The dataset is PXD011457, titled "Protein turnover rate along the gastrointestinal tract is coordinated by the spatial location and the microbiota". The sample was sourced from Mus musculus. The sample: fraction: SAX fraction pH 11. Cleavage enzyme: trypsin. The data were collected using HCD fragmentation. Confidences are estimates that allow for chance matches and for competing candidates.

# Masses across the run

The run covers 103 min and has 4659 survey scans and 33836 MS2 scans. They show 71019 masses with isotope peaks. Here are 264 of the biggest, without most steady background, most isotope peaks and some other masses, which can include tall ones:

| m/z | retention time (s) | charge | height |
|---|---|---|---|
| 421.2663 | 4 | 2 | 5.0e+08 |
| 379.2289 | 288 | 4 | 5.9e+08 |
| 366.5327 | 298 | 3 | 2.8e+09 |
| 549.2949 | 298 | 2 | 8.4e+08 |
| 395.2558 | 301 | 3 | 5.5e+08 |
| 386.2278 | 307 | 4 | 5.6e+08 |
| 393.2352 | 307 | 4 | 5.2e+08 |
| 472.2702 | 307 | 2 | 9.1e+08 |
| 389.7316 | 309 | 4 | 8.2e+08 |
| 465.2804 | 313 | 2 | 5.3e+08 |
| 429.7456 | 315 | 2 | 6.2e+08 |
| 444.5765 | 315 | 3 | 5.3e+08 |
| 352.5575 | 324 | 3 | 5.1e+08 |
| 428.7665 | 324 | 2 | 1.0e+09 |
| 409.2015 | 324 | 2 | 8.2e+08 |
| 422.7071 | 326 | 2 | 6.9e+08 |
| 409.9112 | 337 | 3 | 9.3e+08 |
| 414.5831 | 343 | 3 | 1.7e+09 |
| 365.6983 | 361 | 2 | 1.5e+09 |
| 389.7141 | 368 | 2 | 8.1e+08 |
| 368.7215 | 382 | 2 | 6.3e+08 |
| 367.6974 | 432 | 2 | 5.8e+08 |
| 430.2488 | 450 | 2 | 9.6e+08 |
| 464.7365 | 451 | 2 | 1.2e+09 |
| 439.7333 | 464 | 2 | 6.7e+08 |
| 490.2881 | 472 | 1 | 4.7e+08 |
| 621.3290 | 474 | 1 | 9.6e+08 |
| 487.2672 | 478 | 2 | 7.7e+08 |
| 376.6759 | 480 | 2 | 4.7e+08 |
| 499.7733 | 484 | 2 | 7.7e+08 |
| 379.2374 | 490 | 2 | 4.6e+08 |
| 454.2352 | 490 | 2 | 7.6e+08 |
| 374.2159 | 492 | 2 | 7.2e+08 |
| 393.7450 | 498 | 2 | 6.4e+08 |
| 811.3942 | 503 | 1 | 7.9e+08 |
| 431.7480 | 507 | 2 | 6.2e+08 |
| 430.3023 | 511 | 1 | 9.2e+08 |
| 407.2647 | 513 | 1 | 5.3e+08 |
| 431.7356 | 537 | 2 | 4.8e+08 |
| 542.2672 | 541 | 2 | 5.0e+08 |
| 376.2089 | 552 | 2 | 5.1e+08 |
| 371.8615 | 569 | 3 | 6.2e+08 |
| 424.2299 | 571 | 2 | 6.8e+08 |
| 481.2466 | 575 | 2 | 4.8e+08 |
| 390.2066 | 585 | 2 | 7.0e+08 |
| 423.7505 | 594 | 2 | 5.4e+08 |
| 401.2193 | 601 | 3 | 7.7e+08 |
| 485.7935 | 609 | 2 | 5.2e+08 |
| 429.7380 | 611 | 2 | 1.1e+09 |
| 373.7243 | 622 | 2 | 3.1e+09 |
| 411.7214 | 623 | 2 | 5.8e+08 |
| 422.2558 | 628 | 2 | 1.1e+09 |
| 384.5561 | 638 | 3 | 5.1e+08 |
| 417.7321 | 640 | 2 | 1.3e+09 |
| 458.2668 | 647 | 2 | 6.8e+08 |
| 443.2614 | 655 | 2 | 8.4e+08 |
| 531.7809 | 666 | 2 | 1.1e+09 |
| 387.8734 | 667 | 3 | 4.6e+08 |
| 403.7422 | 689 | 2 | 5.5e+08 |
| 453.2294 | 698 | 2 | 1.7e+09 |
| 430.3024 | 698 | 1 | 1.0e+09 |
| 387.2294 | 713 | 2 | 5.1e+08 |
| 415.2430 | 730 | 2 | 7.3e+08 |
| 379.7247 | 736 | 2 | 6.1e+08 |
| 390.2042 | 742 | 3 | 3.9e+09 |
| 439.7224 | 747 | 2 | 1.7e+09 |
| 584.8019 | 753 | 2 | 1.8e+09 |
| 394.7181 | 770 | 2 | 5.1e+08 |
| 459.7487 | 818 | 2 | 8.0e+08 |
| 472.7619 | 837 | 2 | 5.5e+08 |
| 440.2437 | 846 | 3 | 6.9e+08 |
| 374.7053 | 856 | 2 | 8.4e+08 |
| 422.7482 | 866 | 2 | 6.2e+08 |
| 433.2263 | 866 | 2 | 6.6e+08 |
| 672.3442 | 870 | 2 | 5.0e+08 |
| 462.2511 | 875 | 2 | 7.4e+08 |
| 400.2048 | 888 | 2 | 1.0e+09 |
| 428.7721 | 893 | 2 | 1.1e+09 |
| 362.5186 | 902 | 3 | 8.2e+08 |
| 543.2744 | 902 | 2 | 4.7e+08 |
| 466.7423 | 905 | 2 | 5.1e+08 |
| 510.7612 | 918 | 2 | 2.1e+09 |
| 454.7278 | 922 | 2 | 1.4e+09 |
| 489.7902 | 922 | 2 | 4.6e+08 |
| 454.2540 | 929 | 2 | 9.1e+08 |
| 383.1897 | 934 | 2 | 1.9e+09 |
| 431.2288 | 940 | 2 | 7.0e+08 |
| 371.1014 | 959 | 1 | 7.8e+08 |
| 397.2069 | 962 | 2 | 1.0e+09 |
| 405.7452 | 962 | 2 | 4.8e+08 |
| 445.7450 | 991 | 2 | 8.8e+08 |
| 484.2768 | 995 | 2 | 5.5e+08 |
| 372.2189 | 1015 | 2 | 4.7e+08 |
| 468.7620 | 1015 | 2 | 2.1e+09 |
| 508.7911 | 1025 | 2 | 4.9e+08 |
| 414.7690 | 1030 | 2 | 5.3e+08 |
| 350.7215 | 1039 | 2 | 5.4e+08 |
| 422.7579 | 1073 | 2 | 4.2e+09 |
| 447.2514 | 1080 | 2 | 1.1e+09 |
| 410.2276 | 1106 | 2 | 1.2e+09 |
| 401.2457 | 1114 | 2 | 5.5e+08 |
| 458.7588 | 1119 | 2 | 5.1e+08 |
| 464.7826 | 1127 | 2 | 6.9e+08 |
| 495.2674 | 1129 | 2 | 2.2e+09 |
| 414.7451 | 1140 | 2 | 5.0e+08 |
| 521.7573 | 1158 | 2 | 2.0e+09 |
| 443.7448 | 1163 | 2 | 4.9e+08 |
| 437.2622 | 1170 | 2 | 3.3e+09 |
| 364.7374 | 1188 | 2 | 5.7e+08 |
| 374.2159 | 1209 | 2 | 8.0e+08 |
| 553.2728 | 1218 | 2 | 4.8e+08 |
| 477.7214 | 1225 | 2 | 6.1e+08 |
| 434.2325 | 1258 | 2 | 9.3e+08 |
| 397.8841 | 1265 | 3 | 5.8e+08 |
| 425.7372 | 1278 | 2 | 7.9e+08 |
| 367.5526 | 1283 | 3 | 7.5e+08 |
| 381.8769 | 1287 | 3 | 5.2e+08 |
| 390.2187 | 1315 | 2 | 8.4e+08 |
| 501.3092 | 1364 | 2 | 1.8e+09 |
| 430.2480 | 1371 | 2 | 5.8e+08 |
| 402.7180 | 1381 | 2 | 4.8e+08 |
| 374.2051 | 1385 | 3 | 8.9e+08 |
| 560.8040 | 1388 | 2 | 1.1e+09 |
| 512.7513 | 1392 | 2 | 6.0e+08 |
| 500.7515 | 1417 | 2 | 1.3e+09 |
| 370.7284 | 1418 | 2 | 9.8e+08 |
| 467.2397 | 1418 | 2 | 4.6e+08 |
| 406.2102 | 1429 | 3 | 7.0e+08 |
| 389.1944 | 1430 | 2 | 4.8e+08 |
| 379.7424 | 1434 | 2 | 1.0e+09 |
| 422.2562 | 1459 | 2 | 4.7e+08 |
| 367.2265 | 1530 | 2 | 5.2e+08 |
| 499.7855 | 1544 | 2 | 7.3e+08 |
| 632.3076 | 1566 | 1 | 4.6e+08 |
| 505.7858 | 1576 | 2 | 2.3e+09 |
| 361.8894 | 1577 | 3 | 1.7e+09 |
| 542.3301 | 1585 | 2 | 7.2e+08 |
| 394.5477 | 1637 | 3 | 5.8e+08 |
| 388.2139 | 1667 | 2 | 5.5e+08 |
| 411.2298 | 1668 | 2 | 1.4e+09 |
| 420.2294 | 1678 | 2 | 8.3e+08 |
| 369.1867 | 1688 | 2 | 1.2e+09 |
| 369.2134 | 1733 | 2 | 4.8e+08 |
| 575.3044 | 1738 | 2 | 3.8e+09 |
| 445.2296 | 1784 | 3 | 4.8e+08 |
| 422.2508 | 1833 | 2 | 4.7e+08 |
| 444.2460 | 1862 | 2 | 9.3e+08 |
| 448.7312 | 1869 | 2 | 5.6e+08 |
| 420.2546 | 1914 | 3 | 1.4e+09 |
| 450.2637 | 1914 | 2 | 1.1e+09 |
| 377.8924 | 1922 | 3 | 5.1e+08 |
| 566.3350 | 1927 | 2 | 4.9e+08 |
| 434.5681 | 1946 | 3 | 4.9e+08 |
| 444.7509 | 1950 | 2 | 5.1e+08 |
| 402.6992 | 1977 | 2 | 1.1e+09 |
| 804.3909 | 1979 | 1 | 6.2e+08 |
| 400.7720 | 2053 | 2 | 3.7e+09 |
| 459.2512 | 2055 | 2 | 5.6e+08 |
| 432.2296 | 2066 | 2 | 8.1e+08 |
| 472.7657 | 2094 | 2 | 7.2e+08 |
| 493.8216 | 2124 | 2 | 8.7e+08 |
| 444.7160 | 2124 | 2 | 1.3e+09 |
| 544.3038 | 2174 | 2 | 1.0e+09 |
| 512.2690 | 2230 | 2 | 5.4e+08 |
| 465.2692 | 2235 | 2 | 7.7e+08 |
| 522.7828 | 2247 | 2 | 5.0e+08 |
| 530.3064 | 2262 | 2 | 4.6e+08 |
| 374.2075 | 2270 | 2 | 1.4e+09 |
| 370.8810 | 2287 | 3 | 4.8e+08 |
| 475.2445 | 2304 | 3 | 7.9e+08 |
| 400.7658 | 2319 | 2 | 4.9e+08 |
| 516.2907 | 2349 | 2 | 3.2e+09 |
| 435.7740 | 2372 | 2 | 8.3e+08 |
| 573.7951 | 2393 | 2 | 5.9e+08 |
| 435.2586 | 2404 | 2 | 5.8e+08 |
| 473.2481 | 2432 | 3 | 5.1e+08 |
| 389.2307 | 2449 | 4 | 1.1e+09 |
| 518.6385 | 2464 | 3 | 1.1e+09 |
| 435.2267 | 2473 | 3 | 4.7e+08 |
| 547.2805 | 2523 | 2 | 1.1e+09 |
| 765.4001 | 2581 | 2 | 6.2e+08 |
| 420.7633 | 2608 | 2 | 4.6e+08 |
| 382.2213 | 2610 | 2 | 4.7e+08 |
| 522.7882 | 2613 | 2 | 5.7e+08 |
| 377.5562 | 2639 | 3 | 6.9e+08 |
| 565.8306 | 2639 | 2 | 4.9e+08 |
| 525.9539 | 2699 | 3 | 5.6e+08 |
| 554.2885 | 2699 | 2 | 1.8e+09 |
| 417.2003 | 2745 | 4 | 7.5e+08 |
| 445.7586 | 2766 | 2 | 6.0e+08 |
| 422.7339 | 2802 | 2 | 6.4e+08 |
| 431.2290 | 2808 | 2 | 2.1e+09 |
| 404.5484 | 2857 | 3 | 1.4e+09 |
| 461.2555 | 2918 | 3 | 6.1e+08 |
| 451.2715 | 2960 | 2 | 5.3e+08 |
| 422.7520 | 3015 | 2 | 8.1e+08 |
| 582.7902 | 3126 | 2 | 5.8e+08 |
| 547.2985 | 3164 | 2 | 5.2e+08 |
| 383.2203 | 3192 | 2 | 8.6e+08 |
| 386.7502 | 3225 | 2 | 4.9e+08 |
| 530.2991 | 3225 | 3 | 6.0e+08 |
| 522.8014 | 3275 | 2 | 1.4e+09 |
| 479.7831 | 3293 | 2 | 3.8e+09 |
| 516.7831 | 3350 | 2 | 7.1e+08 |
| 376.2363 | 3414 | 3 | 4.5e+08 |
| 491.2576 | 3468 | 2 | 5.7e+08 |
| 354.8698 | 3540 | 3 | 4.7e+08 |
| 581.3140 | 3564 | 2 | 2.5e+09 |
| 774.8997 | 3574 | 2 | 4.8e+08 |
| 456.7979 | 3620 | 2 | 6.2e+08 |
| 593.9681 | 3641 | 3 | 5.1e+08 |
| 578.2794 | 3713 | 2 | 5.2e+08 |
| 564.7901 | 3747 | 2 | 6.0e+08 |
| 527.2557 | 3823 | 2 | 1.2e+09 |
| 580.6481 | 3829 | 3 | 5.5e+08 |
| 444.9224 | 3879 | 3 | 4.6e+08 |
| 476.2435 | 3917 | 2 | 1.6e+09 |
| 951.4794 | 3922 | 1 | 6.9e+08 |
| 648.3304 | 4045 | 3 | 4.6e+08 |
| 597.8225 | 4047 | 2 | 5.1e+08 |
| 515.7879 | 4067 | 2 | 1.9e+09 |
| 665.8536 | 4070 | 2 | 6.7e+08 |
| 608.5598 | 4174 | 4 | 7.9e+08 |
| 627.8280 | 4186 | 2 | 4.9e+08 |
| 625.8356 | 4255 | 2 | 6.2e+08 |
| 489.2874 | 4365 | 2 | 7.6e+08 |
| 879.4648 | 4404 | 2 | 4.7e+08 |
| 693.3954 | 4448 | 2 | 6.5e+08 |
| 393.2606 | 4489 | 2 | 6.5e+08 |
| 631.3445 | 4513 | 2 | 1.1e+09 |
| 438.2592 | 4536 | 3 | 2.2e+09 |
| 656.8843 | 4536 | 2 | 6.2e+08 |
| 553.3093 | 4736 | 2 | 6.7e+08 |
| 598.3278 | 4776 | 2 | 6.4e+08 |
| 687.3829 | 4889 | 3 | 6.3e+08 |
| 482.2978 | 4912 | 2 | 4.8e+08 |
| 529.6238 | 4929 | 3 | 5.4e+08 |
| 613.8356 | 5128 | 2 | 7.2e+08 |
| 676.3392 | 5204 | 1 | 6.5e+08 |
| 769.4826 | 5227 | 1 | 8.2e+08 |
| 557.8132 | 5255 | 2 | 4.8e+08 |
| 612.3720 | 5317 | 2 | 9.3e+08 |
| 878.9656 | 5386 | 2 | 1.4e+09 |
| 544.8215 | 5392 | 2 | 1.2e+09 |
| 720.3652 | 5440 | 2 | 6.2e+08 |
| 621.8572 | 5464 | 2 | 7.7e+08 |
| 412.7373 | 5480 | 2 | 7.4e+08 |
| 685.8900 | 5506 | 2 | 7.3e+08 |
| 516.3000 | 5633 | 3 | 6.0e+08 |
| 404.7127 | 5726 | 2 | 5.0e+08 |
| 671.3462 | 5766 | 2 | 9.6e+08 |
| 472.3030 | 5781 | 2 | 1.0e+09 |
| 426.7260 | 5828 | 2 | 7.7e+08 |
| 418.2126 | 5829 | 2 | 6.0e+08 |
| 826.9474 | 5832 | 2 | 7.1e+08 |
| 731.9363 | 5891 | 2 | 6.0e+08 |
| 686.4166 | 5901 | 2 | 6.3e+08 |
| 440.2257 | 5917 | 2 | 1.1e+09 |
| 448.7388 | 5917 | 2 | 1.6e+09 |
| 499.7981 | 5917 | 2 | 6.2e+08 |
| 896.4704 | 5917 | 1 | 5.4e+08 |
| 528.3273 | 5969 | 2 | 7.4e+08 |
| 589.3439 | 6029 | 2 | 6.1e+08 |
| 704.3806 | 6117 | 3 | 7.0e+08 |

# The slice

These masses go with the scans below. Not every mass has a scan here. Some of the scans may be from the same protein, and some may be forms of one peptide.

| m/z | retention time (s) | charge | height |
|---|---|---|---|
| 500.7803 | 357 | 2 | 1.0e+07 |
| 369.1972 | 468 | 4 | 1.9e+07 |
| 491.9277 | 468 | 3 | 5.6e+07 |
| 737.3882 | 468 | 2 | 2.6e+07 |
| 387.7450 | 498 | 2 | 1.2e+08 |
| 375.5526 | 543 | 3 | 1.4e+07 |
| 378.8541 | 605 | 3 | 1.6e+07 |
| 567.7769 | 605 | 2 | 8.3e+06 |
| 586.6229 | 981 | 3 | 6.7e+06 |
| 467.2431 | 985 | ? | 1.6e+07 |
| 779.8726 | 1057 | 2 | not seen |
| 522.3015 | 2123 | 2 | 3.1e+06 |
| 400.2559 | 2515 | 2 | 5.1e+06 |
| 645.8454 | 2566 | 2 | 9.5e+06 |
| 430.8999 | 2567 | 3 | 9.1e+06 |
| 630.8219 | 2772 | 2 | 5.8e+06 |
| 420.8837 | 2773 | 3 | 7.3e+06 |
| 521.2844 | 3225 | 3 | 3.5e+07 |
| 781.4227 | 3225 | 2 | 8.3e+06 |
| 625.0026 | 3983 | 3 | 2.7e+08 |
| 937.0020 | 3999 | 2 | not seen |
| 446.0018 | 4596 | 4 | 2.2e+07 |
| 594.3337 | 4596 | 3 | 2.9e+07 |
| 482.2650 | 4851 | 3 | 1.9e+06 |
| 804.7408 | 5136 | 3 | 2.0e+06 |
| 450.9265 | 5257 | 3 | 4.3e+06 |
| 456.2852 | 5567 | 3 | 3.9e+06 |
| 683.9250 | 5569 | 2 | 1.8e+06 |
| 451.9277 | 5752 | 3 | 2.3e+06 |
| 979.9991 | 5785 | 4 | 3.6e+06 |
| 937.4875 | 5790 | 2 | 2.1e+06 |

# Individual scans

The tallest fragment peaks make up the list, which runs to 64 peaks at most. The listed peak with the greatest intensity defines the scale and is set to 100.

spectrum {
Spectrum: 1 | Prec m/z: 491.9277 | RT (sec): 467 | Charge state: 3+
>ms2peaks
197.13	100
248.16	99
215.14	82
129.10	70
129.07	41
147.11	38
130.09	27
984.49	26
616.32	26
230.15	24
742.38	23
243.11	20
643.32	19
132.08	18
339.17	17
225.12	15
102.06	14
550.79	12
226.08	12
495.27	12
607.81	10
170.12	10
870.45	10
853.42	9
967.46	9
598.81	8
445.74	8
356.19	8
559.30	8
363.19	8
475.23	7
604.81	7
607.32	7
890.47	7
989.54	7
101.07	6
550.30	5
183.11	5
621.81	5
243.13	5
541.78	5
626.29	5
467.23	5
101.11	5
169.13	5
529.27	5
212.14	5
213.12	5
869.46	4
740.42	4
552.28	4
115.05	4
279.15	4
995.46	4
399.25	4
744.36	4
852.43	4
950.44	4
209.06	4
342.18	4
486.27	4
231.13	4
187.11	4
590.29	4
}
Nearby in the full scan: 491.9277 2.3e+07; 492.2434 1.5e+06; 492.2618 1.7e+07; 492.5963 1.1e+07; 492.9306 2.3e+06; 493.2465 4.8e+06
Proposed peptide: EINQVNRKEDTK
Estimated probability: 99%
Assigned peaks:
y2: 248.16
a2: 215.14
y1-H2O: 129.10
y1: 147.11
y1-NH3: 130.09
y10 2+: 616.32
y2-H2O: 230.15
internal-NQ: 243.11
b3-H2O: 339.17
b2-H2O: 225.12
a1: 102.06
y9-NH3 2+: 550.79
y8 2+: 495.27
y10-NH3 2+: 607.81
y7 2+: 445.74
internal-INQ: 356.19
y9 2+: 559.30
y3: 363.19
b10-H2O 2+: 604.81
y10-H2O 2+: 607.32
y7: 890.47
y8: 989.54
imm. Q: 101.07
y9-H2O 2+: 550.30
b2: 243.13
b4-H2O: 467.23
imm. K: 101.11
internal-RKED: 529.27
internal-NRK: 399.25
internal-NQV: 342.18
y8-H2O 2+: 486.27
y2-NH3: 231.13

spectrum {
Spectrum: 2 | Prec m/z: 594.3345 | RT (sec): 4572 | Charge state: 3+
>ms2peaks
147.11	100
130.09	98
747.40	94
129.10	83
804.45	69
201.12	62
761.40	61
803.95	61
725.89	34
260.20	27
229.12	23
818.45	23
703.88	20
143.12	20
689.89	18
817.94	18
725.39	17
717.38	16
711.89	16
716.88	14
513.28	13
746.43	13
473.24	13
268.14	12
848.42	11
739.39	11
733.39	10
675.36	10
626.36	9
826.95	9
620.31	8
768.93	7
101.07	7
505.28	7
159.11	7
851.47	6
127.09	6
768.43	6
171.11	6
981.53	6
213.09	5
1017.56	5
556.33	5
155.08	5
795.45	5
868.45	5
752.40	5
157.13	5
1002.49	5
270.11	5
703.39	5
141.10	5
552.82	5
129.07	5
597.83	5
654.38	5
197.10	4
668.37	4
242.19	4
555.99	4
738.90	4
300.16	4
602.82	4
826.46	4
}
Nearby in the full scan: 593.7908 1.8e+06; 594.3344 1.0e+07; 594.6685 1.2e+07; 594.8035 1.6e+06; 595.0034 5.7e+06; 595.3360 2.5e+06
Proposed peptide: DLAGRLPAGPRGMGTALK
Estimated probability: 99%
Assigned peaks:
y1: 147.11
y1-NH3: 130.09
y1-H2O: 129.10
a2: 201.12
b16 2+: 761.40
b15 2+: 725.89
y2: 260.20
b2: 229.12
b17 2+ 13C: 818.45
b17 2+: 817.94
b15-H2O 2+ 13C: 717.38
b15-H2O 2+: 716.88
b5: 513.28
b14 2+: 675.36
b6: 626.36
y16-NH3 2+ 13C: 768.93
internal-AG-CO: 101.07
b9: 851.47
internal-GP-CO: 127.09
y16-NH3 2+: 768.43
y17 3+ 13C: 556.33
internal-GP: 155.08
b16-H2O 2+: 752.40
b11 2+: 552.82
internal-AG: 129.07
y2-H2O: 242.19
y17 3+: 555.99
b3: 300.16
Another precursor seems to contribute: VSGPDLDMNLK [z=2] - y4 505.28, y5 620.31, y6 733.39, y7 848.42, y9 1002.49

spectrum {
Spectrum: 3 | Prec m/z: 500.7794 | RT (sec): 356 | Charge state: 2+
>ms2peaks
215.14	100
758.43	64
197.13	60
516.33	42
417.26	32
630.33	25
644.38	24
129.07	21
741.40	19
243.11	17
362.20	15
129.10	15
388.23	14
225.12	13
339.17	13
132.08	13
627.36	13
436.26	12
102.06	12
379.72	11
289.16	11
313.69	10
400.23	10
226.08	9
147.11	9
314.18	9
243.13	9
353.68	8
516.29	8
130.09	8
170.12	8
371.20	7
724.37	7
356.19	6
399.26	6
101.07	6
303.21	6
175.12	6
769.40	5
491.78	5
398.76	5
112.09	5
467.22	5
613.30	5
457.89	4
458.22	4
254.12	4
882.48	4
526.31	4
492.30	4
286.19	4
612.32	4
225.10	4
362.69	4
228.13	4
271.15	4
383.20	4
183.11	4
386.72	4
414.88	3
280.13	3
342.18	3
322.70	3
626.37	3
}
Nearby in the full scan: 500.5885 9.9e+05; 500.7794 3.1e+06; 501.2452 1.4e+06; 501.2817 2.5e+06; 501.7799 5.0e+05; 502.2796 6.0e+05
Compared with scan 1, this peptide measures about 473.22 Da lighter. Shared peaks include that scan's b2 and y1. Moved by the same mass, divided by the ion's charge: that scan's y7 to 417.26 (y3 here), y8 to 516.33 (y4 here), y9 2+ to 322.70 (y5 2+ here), y10 2+ to 379.72 (y6 2+ here).
Proposed peptide: EINQVNRK
Estimated probability: 99%
Assigned peaks:
a2: 215.14
y6: 758.43
y4: 516.33
y3: 417.26
y5: 644.38
y6-NH3: 741.40
internal-NQ: 243.11
y1-H2O: 129.10
b2-H2O: 225.12
b3-H2O: 339.17
y5-NH3: 627.36
y7 2+: 436.26
a1: 102.06
y6 2+: 379.72
y3-NH3: 400.23
y1: 147.11
y5-NH3 2+: 314.18
b2: 243.13
y1-NH3: 130.09
y6-NH3 2+: 371.20
internal-INQ: 356.19
imm. Q: 101.07
y2: 303.21
p-H2O 2+: 491.78
imm. R-NH3: 112.09
b4-H2O: 467.22
y2-NH3: 286.19
internal-IN: 228.13
internal-NR: 271.15
internal-NQV: 342.18
y5 2+: 322.70

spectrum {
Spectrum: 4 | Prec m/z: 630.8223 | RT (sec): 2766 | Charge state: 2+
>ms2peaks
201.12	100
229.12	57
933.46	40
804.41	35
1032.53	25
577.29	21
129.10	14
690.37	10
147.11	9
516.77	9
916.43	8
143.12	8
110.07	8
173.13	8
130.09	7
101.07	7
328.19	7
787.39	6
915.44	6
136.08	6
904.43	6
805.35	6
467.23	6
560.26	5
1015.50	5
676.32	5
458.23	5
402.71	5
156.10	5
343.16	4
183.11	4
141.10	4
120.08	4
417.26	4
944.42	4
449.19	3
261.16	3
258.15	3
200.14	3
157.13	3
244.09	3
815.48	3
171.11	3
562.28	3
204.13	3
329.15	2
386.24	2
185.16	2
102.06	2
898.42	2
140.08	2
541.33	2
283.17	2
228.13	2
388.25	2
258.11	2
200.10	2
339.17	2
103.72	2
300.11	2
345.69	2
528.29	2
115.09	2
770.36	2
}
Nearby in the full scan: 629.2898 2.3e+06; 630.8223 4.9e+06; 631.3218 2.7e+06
Proposed peptide: DIVENIC[+57.0215]RGGK
Estimated probability: 99%
Assigned peaks:
a2: 201.12
b2: 229.12
y8: 933.46
y7: 804.41
y9: 1032.53
y5: 577.29
y1-H2O: 129.10
y6: 690.37
y1: 147.11
y9 2+: 516.77
y8-NH3: 916.43
y1-NH3: 130.09
b3: 328.19
y7-NH3: 787.39
y8-H2O: 915.44
y8 2+: 467.23
y5-NH3: 560.26
y9-NH3: 1015.50
y8-H2O 2+: 458.23
y7 2+: 402.71
internal-VEN: 343.16
y4: 417.26
y3: 261.16
internal-NI-CO: 200.14
internal-EN: 244.09
y2: 204.13
imm. E: 102.06
internal-NI: 228.13
y6 2+: 345.69

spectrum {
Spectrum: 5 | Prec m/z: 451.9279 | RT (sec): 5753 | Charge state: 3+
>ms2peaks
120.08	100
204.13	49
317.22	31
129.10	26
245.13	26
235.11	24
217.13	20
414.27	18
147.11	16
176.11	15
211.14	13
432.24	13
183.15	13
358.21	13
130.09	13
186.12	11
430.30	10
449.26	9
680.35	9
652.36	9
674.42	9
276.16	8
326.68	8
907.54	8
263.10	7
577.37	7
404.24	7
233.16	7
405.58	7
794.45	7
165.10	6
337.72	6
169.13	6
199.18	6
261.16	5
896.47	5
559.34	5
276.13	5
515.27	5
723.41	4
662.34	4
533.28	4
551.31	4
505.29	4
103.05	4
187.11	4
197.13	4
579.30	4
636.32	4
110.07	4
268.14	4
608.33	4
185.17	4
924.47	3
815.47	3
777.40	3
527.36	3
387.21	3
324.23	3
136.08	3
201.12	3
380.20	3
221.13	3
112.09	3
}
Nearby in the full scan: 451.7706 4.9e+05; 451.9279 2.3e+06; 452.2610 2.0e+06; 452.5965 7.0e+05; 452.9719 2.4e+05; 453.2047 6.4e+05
Proposed peptide: FQRFTPFILGK
Estimated probability: 99%
Assigned peaks:
imm. F: 120.08
y2: 204.13
y3: 317.22
y1-H2O: 129.10
internal-PF: 245.13
internal-PF-CO: 217.13
y1: 147.11
b3: 432.24
internal-PFI: 358.21
y1-NH3: 130.09
y2-H2O: 186.12
y4: 430.30
b5: 680.35
a5: 652.36
y6: 674.42
y5: 577.37
a3: 404.24
internal-FI-CO: 233.16
y6 2+: 337.72
internal-FI: 261.16
a7: 896.47
b2: 276.13
b5-H2O: 662.34
internal-QRFT: 533.28
a4: 551.31
y2-NH3: 187.11
b4: 579.30
b7: 924.47
b6: 777.40
b6-H2O 2+: 380.20
imm. R-NH3: 112.09

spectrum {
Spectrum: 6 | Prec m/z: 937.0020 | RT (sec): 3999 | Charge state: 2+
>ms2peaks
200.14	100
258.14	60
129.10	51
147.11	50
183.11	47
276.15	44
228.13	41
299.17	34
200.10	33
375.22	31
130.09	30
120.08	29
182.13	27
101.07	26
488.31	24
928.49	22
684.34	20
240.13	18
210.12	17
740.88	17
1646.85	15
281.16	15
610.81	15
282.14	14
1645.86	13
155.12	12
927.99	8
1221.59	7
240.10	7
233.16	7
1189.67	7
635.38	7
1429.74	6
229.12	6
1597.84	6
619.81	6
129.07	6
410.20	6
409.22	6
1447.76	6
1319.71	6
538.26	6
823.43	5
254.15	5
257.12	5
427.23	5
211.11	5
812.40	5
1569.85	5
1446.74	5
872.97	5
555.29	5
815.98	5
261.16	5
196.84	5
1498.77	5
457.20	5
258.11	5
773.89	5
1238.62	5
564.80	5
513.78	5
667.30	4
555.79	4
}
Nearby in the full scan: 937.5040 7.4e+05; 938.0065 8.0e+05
Proposed peptide: QVAQQEAQRAQFLVEK
Estimated probability: 99%
Assigned peaks:
a2: 200.14
y2-H2O: 258.14
y1-H2O: 129.10
y1: 147.11
y2: 276.15
b2: 228.13
b3: 299.17
internal-AQ: 200.10
y3: 375.22
y1-NH3: 130.09
imm. F: 120.08
a1: 101.07
y4: 488.31
p-NH3 2+: 928.49
b2-H2O: 210.12
b13-H2O 2+: 740.88
b3-H2O: 281.16
b11-H2O 2+: 610.81
b3-NH3: 282.14
y14: 1645.86
p-H2O 2+: 927.99
b11-NH3: 1221.59
internal-QE-H2O: 240.10
internal-FL-CO: 233.16
y10: 1189.67
y5: 635.38
y12-NH3: 1429.74
internal-VE: 229.12
b14: 1597.84
b11 2+: 619.81
b4-NH3: 410.20
b4-H2O: 409.22
b5-NH3: 538.26
y14 2+: 823.43
internal-QQ: 257.12
b4: 427.23
b2-NH3: 211.11
a14: 1569.85
y15 2+: 872.97
b5: 555.29
internal-FL: 261.16
b13: 1498.77
internal-AQQE: 457.20
internal-QE: 258.11
b11: 1238.62
b6-NH3: 667.30
b10 2+: 555.79

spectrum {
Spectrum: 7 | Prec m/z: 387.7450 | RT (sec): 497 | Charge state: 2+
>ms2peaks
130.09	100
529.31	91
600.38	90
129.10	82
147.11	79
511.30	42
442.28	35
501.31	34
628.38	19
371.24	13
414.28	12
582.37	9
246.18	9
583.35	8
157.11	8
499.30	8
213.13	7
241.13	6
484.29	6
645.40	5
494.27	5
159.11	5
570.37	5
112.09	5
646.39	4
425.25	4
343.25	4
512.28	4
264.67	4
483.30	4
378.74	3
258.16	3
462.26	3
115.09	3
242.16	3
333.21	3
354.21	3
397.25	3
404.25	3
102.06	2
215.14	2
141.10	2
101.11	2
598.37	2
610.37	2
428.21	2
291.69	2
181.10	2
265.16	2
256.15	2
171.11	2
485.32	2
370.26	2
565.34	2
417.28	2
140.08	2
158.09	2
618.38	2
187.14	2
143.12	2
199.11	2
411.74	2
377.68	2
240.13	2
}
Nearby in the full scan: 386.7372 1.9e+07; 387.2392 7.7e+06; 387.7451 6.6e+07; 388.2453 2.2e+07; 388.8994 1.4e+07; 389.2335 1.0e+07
Proposed peptide: RTLASVK
Estimated probability: 99%
Assigned peaks:
y1-NH3: 130.09
b5: 529.31
a6: 600.38
y1-H2O: 129.10
y1: 147.11
b5-H2O: 511.30
b4: 442.28
a5: 501.31
b6: 628.38
b3: 371.24
a4: 414.28
y2: 246.18
b2-NH3: 241.13
imm. R-NH3: 112.09
b4-NH3: 425.25
a3: 343.25
b5-NH3: 512.28
p-H2O 2+: 378.74
b2: 258.16
y3: 333.21
b3-NH3: 354.21
y4: 404.25
internal-TL: 215.14
imm. K: 101.11
b6-H2O: 610.37
b5 2+: 265.16
b5-H2O 2+: 256.15
y6: 618.38
internal-TL-CO: 187.14

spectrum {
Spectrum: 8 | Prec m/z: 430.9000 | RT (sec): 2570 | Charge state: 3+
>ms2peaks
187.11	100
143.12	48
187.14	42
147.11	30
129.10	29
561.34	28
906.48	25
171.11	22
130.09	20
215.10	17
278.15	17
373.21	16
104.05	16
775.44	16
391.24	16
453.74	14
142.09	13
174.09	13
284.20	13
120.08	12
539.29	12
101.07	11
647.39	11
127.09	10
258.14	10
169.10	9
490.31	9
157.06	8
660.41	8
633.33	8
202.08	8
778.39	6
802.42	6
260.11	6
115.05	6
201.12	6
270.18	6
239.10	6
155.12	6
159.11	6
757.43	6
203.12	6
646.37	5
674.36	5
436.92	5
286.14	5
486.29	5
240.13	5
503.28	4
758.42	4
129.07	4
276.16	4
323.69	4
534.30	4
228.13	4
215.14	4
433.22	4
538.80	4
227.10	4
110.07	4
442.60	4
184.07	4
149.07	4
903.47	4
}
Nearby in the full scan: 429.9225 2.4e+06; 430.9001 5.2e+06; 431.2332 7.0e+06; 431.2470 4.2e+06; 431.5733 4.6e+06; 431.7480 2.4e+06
Proposed peptide: DVAVMQLRSGSK
Estimated probability: 99%
Assigned peaks:
a2: 187.11
y1: 147.11
y1-H2O: 129.10
y8: 906.48
y1-NH3: 130.09
b2: 215.10
imm. M: 104.05
y7: 775.44
y8 2+: 453.74
imm. Q: 101.07
y6: 647.39
a3: 258.14
internal-VAV: 270.18
y7-H2O: 757.43
b3: 286.14
y9 2+: 503.28
y7-NH3: 758.42
y5: 534.30
y10 2+: 538.80
Another precursor seems to contribute: NSVAVLMK [z=2] - b2 202.08, y2 278.15, y3 391.24, y4 490.31, y5 561.34, y6 660.41

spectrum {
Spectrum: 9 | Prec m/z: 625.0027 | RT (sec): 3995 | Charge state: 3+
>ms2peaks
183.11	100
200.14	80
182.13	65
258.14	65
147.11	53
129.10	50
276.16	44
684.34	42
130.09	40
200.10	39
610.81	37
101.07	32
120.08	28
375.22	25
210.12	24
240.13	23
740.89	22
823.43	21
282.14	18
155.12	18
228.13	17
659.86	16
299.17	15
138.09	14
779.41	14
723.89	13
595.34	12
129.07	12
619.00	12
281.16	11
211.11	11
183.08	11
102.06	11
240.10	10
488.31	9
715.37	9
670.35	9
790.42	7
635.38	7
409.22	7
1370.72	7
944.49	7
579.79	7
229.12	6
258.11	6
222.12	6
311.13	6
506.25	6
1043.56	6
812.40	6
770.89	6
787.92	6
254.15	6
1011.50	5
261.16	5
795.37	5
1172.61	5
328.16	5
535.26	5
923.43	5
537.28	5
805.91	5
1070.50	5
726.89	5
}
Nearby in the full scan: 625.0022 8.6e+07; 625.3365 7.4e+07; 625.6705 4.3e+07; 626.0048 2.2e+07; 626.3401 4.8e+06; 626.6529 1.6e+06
The same neutral mass as scan 6, at another charge and at about the same time. Shared peaks include that scan's b2, b3, y1, y2, y3, y4, y5 and y14 2+.
Proposed peptide: QVAQQEAQRAQFLVEK
Estimated probability: 99%
Assigned peaks:
a2: 200.14
y2-H2O: 258.14
y1: 147.11
y1-H2O: 129.10
y2: 276.16
y1-NH3: 130.09
internal-AQ: 200.10
b11-H2O 2+: 610.81
a1: 101.07
imm. F: 120.08
y3: 375.22
b2-H2O: 210.12
b13-H2O 2+: 740.89
y14 2+: 823.43
b3-NH3: 282.14
b2: 228.13
y11 2+: 659.86
b3: 299.17
y13-NH3 2+: 779.41
y12 2+: 723.89
y10 2+: 595.34
p-H2O 3+: 619.00
b3-H2O: 281.16
b2-NH3: 211.11
imm. E: 102.06
internal-QE-H2O: 240.10
y4: 488.31
y12-NH3 2+: 715.37
b14-H2O 2+: 790.42
y5: 635.38
b4-H2O: 409.22
internal-VE: 229.12
internal-QE: 258.11
y13 2+: 787.92
internal-FL: 261.16
internal-AQQ: 328.16
b5-H2O: 537.28

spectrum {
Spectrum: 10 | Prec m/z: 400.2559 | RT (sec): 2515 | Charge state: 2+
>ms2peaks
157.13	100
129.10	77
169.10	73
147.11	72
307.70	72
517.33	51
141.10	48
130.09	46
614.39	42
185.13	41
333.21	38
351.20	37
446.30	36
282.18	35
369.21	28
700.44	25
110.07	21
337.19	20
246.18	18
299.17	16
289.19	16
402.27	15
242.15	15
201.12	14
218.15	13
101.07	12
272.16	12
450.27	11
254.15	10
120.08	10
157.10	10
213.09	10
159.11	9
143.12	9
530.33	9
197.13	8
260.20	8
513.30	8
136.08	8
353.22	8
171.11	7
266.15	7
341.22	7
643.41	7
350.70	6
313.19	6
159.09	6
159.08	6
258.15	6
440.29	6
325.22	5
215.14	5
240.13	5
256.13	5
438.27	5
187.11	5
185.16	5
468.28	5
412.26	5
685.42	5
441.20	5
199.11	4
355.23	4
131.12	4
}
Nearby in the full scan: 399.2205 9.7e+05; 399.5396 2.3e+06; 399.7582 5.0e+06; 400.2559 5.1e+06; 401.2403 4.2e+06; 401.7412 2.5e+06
Proposed peptide: VGLQLAAK
Estimated probability: 99%
Assigned peaks:
a2: 129.10
y1: 147.11
y1-NH3: 130.09
y7: 700.44
internal-GLQ: 299.17
y3: 289.19
y4: 402.27
y2-NH3: 201.12
y2: 218.15
imm. Q: 101.07
y3-NH3: 272.16
b2: 157.10
y5: 530.33
y5-NH3: 513.30
y6: 643.41
internal-QLA: 313.19
internal-GLQL: 412.26
internal-LQL: 355.23
Another precursor seems to contribute: LAPALSVK [z=2] - b2 185.13, y2 246.18, b3 282.18, y3 333.21, b4 353.22, y4 446.30, y5 517.33, y6 614.39, y7 685.42

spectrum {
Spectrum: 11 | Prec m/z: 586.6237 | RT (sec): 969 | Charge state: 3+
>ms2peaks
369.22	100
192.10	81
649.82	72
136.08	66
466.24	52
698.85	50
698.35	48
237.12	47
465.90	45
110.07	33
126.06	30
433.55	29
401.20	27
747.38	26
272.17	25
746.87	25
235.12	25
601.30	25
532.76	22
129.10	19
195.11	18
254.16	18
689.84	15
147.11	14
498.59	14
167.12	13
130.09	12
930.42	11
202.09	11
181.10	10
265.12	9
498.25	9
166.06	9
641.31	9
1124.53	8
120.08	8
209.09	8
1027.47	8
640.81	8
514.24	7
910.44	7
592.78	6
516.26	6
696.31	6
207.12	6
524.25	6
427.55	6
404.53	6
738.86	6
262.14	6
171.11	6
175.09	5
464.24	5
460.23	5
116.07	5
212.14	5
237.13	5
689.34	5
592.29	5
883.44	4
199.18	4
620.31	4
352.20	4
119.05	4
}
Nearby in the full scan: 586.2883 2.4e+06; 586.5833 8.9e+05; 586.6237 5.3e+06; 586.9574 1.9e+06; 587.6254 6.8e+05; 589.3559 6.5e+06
Proposed peptide: unassigned

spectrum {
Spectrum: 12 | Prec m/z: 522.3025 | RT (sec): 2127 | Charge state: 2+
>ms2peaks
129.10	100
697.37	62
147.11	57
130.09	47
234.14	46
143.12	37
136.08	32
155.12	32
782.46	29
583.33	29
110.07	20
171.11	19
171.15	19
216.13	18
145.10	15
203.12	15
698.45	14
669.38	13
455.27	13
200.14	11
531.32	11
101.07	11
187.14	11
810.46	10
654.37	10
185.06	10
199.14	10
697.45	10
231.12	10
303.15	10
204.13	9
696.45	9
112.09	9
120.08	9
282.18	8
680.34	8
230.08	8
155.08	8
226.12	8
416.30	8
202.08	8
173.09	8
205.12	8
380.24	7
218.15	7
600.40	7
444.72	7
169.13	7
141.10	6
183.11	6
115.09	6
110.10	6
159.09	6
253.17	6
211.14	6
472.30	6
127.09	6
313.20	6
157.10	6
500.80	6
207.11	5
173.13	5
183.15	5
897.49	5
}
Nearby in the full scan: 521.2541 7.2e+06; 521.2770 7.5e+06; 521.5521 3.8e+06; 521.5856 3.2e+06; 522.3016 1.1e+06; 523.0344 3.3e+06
Proposed peptide: [+43.0058]-IRAAQNISK
Estimated probability: 80%
Runners-up: none of these - 20%
Assigned peaks:
a1: 129.10
b6: 697.37
y1: 147.11
y1-NH3: 130.09
y2: 234.14
a7: 782.46
b5: 583.33
y2-H2O: 216.13
a6: 669.38
b4: 455.27
imm. Q: 101.07
b7: 810.46
imm. R-NH3: 112.09
b6-NH3: 680.34
b2: 313.20
b1: 157.10
b8: 897.49

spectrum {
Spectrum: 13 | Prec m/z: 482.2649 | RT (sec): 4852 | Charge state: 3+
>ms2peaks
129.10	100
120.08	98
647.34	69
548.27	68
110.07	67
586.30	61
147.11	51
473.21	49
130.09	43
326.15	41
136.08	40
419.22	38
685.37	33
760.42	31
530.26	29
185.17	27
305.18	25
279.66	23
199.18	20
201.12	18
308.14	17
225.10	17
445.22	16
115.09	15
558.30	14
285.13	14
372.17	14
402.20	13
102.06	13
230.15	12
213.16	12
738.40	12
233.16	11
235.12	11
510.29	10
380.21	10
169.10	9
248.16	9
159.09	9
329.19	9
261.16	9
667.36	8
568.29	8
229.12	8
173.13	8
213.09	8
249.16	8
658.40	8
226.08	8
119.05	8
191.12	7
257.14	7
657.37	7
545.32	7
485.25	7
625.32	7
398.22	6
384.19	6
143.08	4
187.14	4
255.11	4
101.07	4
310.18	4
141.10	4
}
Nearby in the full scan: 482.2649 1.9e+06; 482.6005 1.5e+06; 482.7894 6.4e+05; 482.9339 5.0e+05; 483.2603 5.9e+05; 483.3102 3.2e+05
Proposed peptide: TSHFLVLVENGTK
Estimated probability: 99%
Assigned peaks:
y1-H2O: 129.10
imm. F: 120.08
y6: 647.34
y5: 548.27
imm. H: 110.07
b5: 586.30
y1: 147.11
b4: 473.21
y1-NH3: 130.09
b3: 326.15
y4: 419.22
b6: 685.37
y7: 760.42
y5-H2O: 530.26
internal-LV-CO: 185.17
y3: 305.18
internal-VE-CO: 201.12
b3-H2O: 308.14
internal-SH: 225.10
a4: 445.22
a5: 558.30
internal-HF: 285.13
internal-SHF: 372.17
y4-NH3: 402.20
imm. E: 102.06
y2-H2O: 230.15
internal-LV: 213.16
internal-FL-CO: 233.16
y2: 248.16
internal-FL: 261.16
b6-H2O: 667.36
b5-H2O: 568.29
internal-VE: 229.12
internal-HF-CO: 257.14
a6: 657.37
internal-SHFL: 485.25
internal-HFL: 398.22

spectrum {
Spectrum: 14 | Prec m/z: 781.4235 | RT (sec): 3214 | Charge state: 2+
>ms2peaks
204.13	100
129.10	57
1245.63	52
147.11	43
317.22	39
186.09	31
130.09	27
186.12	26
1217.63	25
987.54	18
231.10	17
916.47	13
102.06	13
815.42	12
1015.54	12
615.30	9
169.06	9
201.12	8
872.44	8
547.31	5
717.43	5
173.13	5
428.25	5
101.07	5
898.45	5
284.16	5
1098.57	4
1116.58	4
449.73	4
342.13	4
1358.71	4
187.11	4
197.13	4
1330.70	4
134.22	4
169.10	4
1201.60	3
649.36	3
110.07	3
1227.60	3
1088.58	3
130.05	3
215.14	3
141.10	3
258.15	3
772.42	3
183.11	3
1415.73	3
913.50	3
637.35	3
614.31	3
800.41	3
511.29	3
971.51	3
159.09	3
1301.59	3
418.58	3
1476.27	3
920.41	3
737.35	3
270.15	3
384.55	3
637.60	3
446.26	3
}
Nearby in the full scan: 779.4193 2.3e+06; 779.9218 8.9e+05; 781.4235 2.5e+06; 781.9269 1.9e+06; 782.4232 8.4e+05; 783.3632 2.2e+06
Proposed peptide: GQIC[+57.0215]RVTTVTEIGK
Estimated probability: 99%
Assigned peaks:
y2: 204.13
y1-H2O: 129.10
b11: 1245.63
y1: 147.11
y3: 317.22
b2: 186.09
y1-NH3: 130.09
y2-H2O: 186.12
a11: 1217.63
a9: 987.54
internal-TE: 231.10
b8: 916.47
imm. E: 102.06
b7: 815.42
b9: 1015.54
b5: 615.30
b2-NH3: 169.06
internal-VT: 201.12
y5: 547.31
internal-VT-CO: 173.13
y4-H2O: 428.25
imm. Q: 101.07
b8-H2O: 898.45
b10-H2O: 1098.57
b10: 1116.58
b8-H2O 2+: 449.73
b12: 1358.71
y2-NH3: 187.11
a10: 1088.58
p-H2O 2+: 772.42
internal-VT-H2O: 183.11
b13: 1415.73
b11-H2O 2+: 614.31
y4: 446.26

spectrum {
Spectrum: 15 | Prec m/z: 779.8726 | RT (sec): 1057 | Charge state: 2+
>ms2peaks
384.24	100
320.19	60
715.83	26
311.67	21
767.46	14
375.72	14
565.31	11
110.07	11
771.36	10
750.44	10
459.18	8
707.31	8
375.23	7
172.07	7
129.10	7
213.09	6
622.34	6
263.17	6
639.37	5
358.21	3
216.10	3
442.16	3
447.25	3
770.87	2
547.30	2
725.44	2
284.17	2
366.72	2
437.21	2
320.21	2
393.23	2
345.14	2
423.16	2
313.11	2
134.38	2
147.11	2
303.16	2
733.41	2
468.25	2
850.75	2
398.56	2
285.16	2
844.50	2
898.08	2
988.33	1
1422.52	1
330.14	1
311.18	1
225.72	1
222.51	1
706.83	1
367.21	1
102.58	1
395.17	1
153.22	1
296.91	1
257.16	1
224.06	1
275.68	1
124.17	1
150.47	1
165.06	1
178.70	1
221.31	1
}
Proposed peptide: [+42.0106]-STNNMSDPRRPNK
Estimated probability: 90%
Assigned peaks:
y6 2+: 384.24
y6: 767.46
y6-NH3 2+: 375.72
p-NH3 2+: 771.36
y6-NH3: 750.44
b4: 459.18
y1-H2O: 129.10
b2-H2O: 213.09
y3: 358.21
internal-TN: 216.10
b4-NH3: 442.16
p-H2O 2+: 770.87
b3: 345.14
y1: 147.11
internal-TNN: 330.14
b12 2+: 706.83

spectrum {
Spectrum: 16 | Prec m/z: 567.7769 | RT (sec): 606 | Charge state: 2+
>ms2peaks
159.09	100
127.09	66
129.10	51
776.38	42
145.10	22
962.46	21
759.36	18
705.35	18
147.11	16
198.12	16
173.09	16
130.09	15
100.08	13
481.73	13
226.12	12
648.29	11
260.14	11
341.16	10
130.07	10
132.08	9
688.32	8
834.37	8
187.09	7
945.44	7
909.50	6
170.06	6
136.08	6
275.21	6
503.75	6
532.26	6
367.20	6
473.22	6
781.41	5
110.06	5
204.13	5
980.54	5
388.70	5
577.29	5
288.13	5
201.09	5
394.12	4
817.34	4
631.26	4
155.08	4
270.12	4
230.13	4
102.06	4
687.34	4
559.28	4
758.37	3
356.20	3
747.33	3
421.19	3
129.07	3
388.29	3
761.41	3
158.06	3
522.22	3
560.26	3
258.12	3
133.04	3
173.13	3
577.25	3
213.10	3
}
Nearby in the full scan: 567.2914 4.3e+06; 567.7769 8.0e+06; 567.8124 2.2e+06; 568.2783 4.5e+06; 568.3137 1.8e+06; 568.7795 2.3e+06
Proposed peptide: ATWAQRC[+57.0215]NK
Estimated probability: 99%
Assigned peaks:
imm. W: 159.09
y1-H2O: 129.10
y6: 776.38
a2: 145.10
y7: 962.46
y6-NH3: 759.36
y5: 705.35
y1: 147.11
b2: 173.09
y1-NH3: 130.09
y7 2+: 481.73
internal-TW-CO: 260.14
b3-H2O: 341.16
y5-NH3: 688.32
y7-NH3: 945.44
y8 2+: 532.26
y7-NH3 2+: 473.22
y6 2+: 388.70
y4: 577.29
internal-TW: 288.13
b2-H2O: 155.08
internal-TW-H2O: 270.12
internal-WA-CO: 230.13
y4-H2O: 559.28
internal-AQR: 356.20
y3: 421.19
y4-NH3: 560.26
internal-WA: 258.12
imm. C(cam): 133.04

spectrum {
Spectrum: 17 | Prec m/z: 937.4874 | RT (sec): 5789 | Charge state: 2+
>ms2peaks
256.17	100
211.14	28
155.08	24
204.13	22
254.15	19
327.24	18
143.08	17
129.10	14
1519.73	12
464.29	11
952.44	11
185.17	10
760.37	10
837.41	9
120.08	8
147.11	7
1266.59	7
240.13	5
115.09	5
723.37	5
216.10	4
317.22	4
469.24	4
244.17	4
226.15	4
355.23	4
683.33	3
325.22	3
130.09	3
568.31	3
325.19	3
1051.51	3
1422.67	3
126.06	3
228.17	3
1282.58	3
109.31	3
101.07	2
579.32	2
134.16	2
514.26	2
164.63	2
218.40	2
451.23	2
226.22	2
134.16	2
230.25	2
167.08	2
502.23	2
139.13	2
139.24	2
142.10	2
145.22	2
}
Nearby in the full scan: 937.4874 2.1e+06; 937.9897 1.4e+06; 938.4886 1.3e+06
Proposed peptide: AALVPGVSQVDNGSDFLGK
Estimated probability: 99%
Assigned peaks:
b3: 256.17
internal-PG: 155.08
y2: 204.13
internal-VPG: 254.15
a4: 327.24
b2: 143.08
y1-H2O: 129.10
y15: 1519.73
y4: 464.29
y9: 952.44
y15 2+: 760.37
y8: 837.41
imm. F: 120.08
y1: 147.11
y12: 1266.59
a2: 115.09
y7: 723.37
internal-SQ: 216.10
y3: 317.22
internal-PGVSQ: 469.24
b4: 355.23
y13 2+: 683.33
y1-NH3: 130.09
internal-PGVSQV: 568.31
y10: 1051.51
a3: 228.17
imm. Q: 101.07
y5: 579.32

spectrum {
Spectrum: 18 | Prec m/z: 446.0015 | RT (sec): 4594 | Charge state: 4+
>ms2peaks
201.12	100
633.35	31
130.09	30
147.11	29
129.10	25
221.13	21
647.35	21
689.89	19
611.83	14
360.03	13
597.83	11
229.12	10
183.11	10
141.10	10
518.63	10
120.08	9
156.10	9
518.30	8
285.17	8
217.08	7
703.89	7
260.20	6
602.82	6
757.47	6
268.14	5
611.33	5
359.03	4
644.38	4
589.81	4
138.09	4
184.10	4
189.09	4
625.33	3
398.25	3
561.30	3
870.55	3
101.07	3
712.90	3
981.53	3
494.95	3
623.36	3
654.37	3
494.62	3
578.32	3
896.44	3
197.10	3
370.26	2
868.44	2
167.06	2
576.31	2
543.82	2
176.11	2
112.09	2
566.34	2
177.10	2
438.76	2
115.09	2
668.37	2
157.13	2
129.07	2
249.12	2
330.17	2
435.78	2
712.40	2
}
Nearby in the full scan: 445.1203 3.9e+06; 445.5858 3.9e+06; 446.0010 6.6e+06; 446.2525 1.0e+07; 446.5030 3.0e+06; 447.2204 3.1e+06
Same neutral mass as scan 2, in a different charge state and at about the same time. The peaks in common include scan 2's b2, y1 and y2.
Proposed peptide: DLAGRLPAGPRGMGTALK
Estimated probability: 90%
Assigned peaks:
a2: 201.12
y1-NH3: 130.09
y1: 147.11
y1-H2O: 129.10
b2: 229.12
y16 3+ 13C: 518.63
y16 3+: 518.30
internal-AGR: 285.17
y2: 260.20
internal-LAGR: 398.25
y15 3+ 13C: 494.95
y15 3+: 494.62
y12 2+: 578.32
b11-H2O 2+: 543.82
imm. R-NH3: 112.09

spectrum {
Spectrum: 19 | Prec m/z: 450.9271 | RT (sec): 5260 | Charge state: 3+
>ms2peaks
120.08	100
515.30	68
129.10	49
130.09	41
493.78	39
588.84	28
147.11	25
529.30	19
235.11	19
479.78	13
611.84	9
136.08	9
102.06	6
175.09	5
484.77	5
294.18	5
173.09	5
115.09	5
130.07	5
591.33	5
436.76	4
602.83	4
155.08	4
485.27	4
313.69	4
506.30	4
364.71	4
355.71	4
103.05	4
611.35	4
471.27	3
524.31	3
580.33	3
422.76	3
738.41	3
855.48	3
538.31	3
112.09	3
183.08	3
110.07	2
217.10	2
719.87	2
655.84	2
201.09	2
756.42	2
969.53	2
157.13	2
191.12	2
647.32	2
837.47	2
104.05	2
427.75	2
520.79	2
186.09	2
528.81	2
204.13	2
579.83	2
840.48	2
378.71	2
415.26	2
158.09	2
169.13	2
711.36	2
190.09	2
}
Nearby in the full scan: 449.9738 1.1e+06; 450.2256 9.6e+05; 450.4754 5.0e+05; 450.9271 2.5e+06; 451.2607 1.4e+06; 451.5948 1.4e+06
Proposed peptide: EALRRFVNAFK
Estimated probability: 99%
Assigned peaks:
imm. F: 120.08
y1-H2O: 129.10
y1-NH3: 130.09
b8 2+: 493.78
y1: 147.11
b9 2+: 529.30
a1: 102.06
b8-H2O 2+: 484.77
y2: 294.18
a2: 173.09
b7 2+: 436.76
b10 2+: 602.83
b8-NH3 2+: 485.27
b5 2+: 313.69
b7-NH3: 855.48
imm. R-NH3: 112.09
b2-H2O: 183.08
b2: 201.09
b6-NH3: 756.42
b8-NH3: 969.53
b7-H2O 2+: 427.75
internal-NA: 186.09
b6-NH3 2+: 378.71
internal-NA-CO: 158.09

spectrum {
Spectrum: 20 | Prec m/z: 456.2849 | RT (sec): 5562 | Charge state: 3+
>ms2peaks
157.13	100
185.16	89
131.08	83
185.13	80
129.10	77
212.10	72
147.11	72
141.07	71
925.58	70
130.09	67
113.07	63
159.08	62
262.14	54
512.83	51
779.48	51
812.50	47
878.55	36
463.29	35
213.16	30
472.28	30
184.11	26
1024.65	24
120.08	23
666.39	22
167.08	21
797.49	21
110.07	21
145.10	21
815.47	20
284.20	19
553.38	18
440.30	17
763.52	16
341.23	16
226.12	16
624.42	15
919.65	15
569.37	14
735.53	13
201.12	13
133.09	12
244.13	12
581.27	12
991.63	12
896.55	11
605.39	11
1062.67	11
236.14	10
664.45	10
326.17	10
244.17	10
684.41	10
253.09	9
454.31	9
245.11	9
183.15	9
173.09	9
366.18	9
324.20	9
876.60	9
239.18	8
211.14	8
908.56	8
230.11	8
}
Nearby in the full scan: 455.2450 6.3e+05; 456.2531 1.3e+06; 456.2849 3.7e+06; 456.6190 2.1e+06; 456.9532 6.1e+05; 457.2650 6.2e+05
Proposed peptide: GTALVLARLPLDK
Estimated probability: 99%
Assigned peaks:
internal-AL-CO: 157.13
internal-LV-CO: 185.16
a2: 131.08
internal-AL: 185.13
y1-H2O: 129.10
b3-H2O: 212.10
y1: 147.11
b2-H2O: 141.07
y8: 925.58
y1-NH3: 130.09
b2: 159.08
y2: 262.14
y9 2+: 512.83
y7: 812.50
b9-NH3: 878.55
y8 2+: 463.29
internal-LV: 213.16
y4: 472.28
y9: 1024.65
internal-TA-CO: 145.10
internal-ALV: 284.20
internal-VLAR: 440.30
internal-LAR: 341.23
y10 2+: 569.37
y2-H2O: 244.13
internal-PLD: 326.17
internal-LARL: 454.31
y2-NH3: 245.11
internal-LP-CO: 183.15
internal-TA: 173.09
internal-LP: 211.14
y8-NH3: 908.56
b3: 230.11

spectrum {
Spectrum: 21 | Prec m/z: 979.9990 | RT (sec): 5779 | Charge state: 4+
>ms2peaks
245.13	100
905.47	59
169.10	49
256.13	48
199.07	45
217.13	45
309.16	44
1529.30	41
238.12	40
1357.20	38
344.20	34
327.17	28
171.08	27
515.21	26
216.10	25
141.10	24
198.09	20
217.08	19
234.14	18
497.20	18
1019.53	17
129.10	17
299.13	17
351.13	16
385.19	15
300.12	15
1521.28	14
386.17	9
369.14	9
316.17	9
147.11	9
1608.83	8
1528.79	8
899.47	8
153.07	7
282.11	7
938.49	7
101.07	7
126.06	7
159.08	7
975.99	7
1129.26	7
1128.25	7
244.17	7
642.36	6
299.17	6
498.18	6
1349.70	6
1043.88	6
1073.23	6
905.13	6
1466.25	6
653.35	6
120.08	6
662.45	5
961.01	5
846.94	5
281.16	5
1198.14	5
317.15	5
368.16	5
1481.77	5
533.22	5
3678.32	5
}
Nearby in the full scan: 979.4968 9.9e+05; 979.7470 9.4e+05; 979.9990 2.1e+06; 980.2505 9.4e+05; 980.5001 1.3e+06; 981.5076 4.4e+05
Proposed peptide: QSTSEPASAPFVPFSGGGQRLGGPSASLRPLTSPSANSSK isolated at M+2
Estimated probability: 60%
Runners-up: none of these - 40%
Assigned peaks:
y28 3+ 13C: 905.47
internal-PAS: 256.13
b2-NH3: 199.07
y31 2+ 13C: 1529.30
internal-PAS-H2O: 238.12
y28 2+: 1357.20
internal-PFV: 344.20
internal-PASA: 327.17
b5-H2O: 515.21
b2: 216.10
b2-H2O: 198.09
y2: 234.14
y31 3+: 1019.53
y1-H2O: 129.10
b3-H2O: 299.13
b3-NH3: 300.12
b4-H2O: 386.17
internal-APF: 316.17
y1: 147.11
y31 2+: 1528.79
a1: 101.07
y35 3+: 1128.25
y28 3+: 905.13
imm. F: 120.08
b3: 317.15
b5: 533.22

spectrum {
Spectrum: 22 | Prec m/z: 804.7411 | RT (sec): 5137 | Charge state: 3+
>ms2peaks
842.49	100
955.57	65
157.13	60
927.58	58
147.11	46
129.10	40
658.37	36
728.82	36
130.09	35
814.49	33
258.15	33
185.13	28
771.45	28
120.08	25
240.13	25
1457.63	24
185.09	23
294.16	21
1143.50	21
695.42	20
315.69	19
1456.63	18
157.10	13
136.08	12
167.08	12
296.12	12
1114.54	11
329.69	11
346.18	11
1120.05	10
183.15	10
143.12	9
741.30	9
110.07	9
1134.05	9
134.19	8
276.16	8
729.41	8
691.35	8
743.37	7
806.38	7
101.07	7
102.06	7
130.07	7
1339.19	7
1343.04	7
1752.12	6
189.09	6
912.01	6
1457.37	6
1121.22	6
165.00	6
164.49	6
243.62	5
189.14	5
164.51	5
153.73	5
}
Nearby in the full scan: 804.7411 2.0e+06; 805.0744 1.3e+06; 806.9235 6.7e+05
Proposed peptide: LAPGRSLFIPSESSYDRC[+57.0215]VEK isolated at M+1
Estimated probability: 90%
Assigned peaks:
b8: 842.49
b9: 955.57
a2: 157.13
a9: 927.58
y1: 147.11
y1-H2O: 129.10
internal-PGRSLF: 658.37
y12 2+: 728.82
y1-NH3: 130.09
a8: 814.49
y2-H2O: 258.15
b2: 185.13
imm. F: 120.08
y12 13C: 1457.63
internal-PS: 185.09
y9: 1143.50
b7: 695.42
y12: 1456.63
internal-PS-CO: 157.10
imm. Y: 136.08
internal-PS-H2O: 167.08
y5 2+: 346.18
y2: 276.16
y5: 691.35
y6: 806.38
imm. E: 102.06

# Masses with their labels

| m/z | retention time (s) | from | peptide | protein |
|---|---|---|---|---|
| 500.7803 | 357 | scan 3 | EINQVNRK | C1galt1 |
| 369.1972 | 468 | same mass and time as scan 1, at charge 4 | EINQVNRKEDTK | C1galt1 |
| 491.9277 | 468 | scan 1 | EINQVNRKEDTK | C1galt1 |
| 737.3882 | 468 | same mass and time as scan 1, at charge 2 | EINQVNRKEDTK | C1galt1 |
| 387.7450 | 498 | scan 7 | RTLASVK | Copa |
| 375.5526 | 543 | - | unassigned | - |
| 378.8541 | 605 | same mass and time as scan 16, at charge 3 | ATWAQRC[+57.0215]NK | C1galt1 |
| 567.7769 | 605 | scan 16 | ATWAQRC[+57.0215]NK | C1galt1 |
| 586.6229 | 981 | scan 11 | unassigned | - |
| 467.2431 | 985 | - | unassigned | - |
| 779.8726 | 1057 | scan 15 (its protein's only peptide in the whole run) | [+42.0106]-STNNMSDPRRPNK | Wdr83os (rests on one peptide) |
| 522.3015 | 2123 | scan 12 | [+43.0058]-IRAAQNISK (uncertain) | Phb2, if the peptide is right |
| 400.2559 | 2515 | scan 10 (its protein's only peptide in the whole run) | VGLQLAAK | Oma1 (rests on one peptide) |
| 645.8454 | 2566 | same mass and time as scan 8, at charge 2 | DVAVMQLRSGSK | Copa |
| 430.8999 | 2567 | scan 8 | DVAVMQLRSGSK | Copa |
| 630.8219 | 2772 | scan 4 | DIVENIC[+57.0215]RGGK | Tmpo |
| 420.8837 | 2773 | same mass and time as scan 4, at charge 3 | DIVENIC[+57.0215]RGGK | Tmpo |
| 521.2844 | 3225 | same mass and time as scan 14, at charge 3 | GQIC[+57.0215]RVTTVTEIGK | Copa |
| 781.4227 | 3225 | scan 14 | GQIC[+57.0215]RVTTVTEIGK | Copa |
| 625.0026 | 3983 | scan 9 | QVAQQEAQRAQFLVEK | Phb2 |
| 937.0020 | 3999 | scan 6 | QVAQQEAQRAQFLVEK | Phb2 |
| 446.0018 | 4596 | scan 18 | DLAGRLPAGPRGMGTALK | Phb2 |
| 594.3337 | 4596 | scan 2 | DLAGRLPAGPRGMGTALK | Phb2 |
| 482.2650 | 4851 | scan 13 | TSHFLVLVENGTK | Mettl17 |
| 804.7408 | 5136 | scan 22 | LAPGRSLFIPSESSYDRC[+57.0215]VEK isolated at M+1 | Tmpo |
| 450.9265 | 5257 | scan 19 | EALRRFVNAFK | C1galt1 |
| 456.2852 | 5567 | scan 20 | GTALVLARLPLDK | Tnpo3 |
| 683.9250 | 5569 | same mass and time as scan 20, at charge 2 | GTALVLARLPLDK | Tnpo3 |
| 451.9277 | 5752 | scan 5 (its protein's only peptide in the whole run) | FQRFTPFILGK | Efna1 (rests on one peptide) |
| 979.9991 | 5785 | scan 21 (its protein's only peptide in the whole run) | QSTSEPASAPFVPFSGGGQRLGGPSASLRPLTSPSANSSK isolated at M+2 (uncertain) | Aspscr1, if the peptide is right (rests on one peptide) |
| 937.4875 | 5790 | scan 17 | AALVPGVSQVDNGSDFLGK | Mettl17 |

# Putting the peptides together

- Scans 1, 3, 16 and 19: 4 peptides of Glycoprotein-N-acetylgalactosamine 3-beta-galactosyltransferase 1 (C1galt1, Q9JJ06). These scans cover residues 109-117, 218-228 and 346-357 of its 363 residues.
- Scans 2, 6, 9 and 18: 2 peptides of Prohibitin-2 (Phb2, O35129). These scans cover residues 7-24 and 201-216 of its 299 residues. Scan 12 may belong here too.
- Scans 4 and 22: 2 peptides of Lamina-associated polypeptide 2, isoforms alpha/zeta (Tmpo, Q61033). These scans cover residues 268-288 and 322-332 of its 693 residues.
- Scans 7, 8 and 14: 3 peptides of Coatomer subunit alpha (Copa, Q8CIE6). These scans cover residues 351-362, 481-487 and 1198-1211 of its 1224 residues.
- Scans 13 and 17: 2 peptides of Ribosome assembly protein METTL17, mitochondrial (Mettl17, Q3U2U7). These scans cover residues 29-47 and 289-301 of its 461 residues.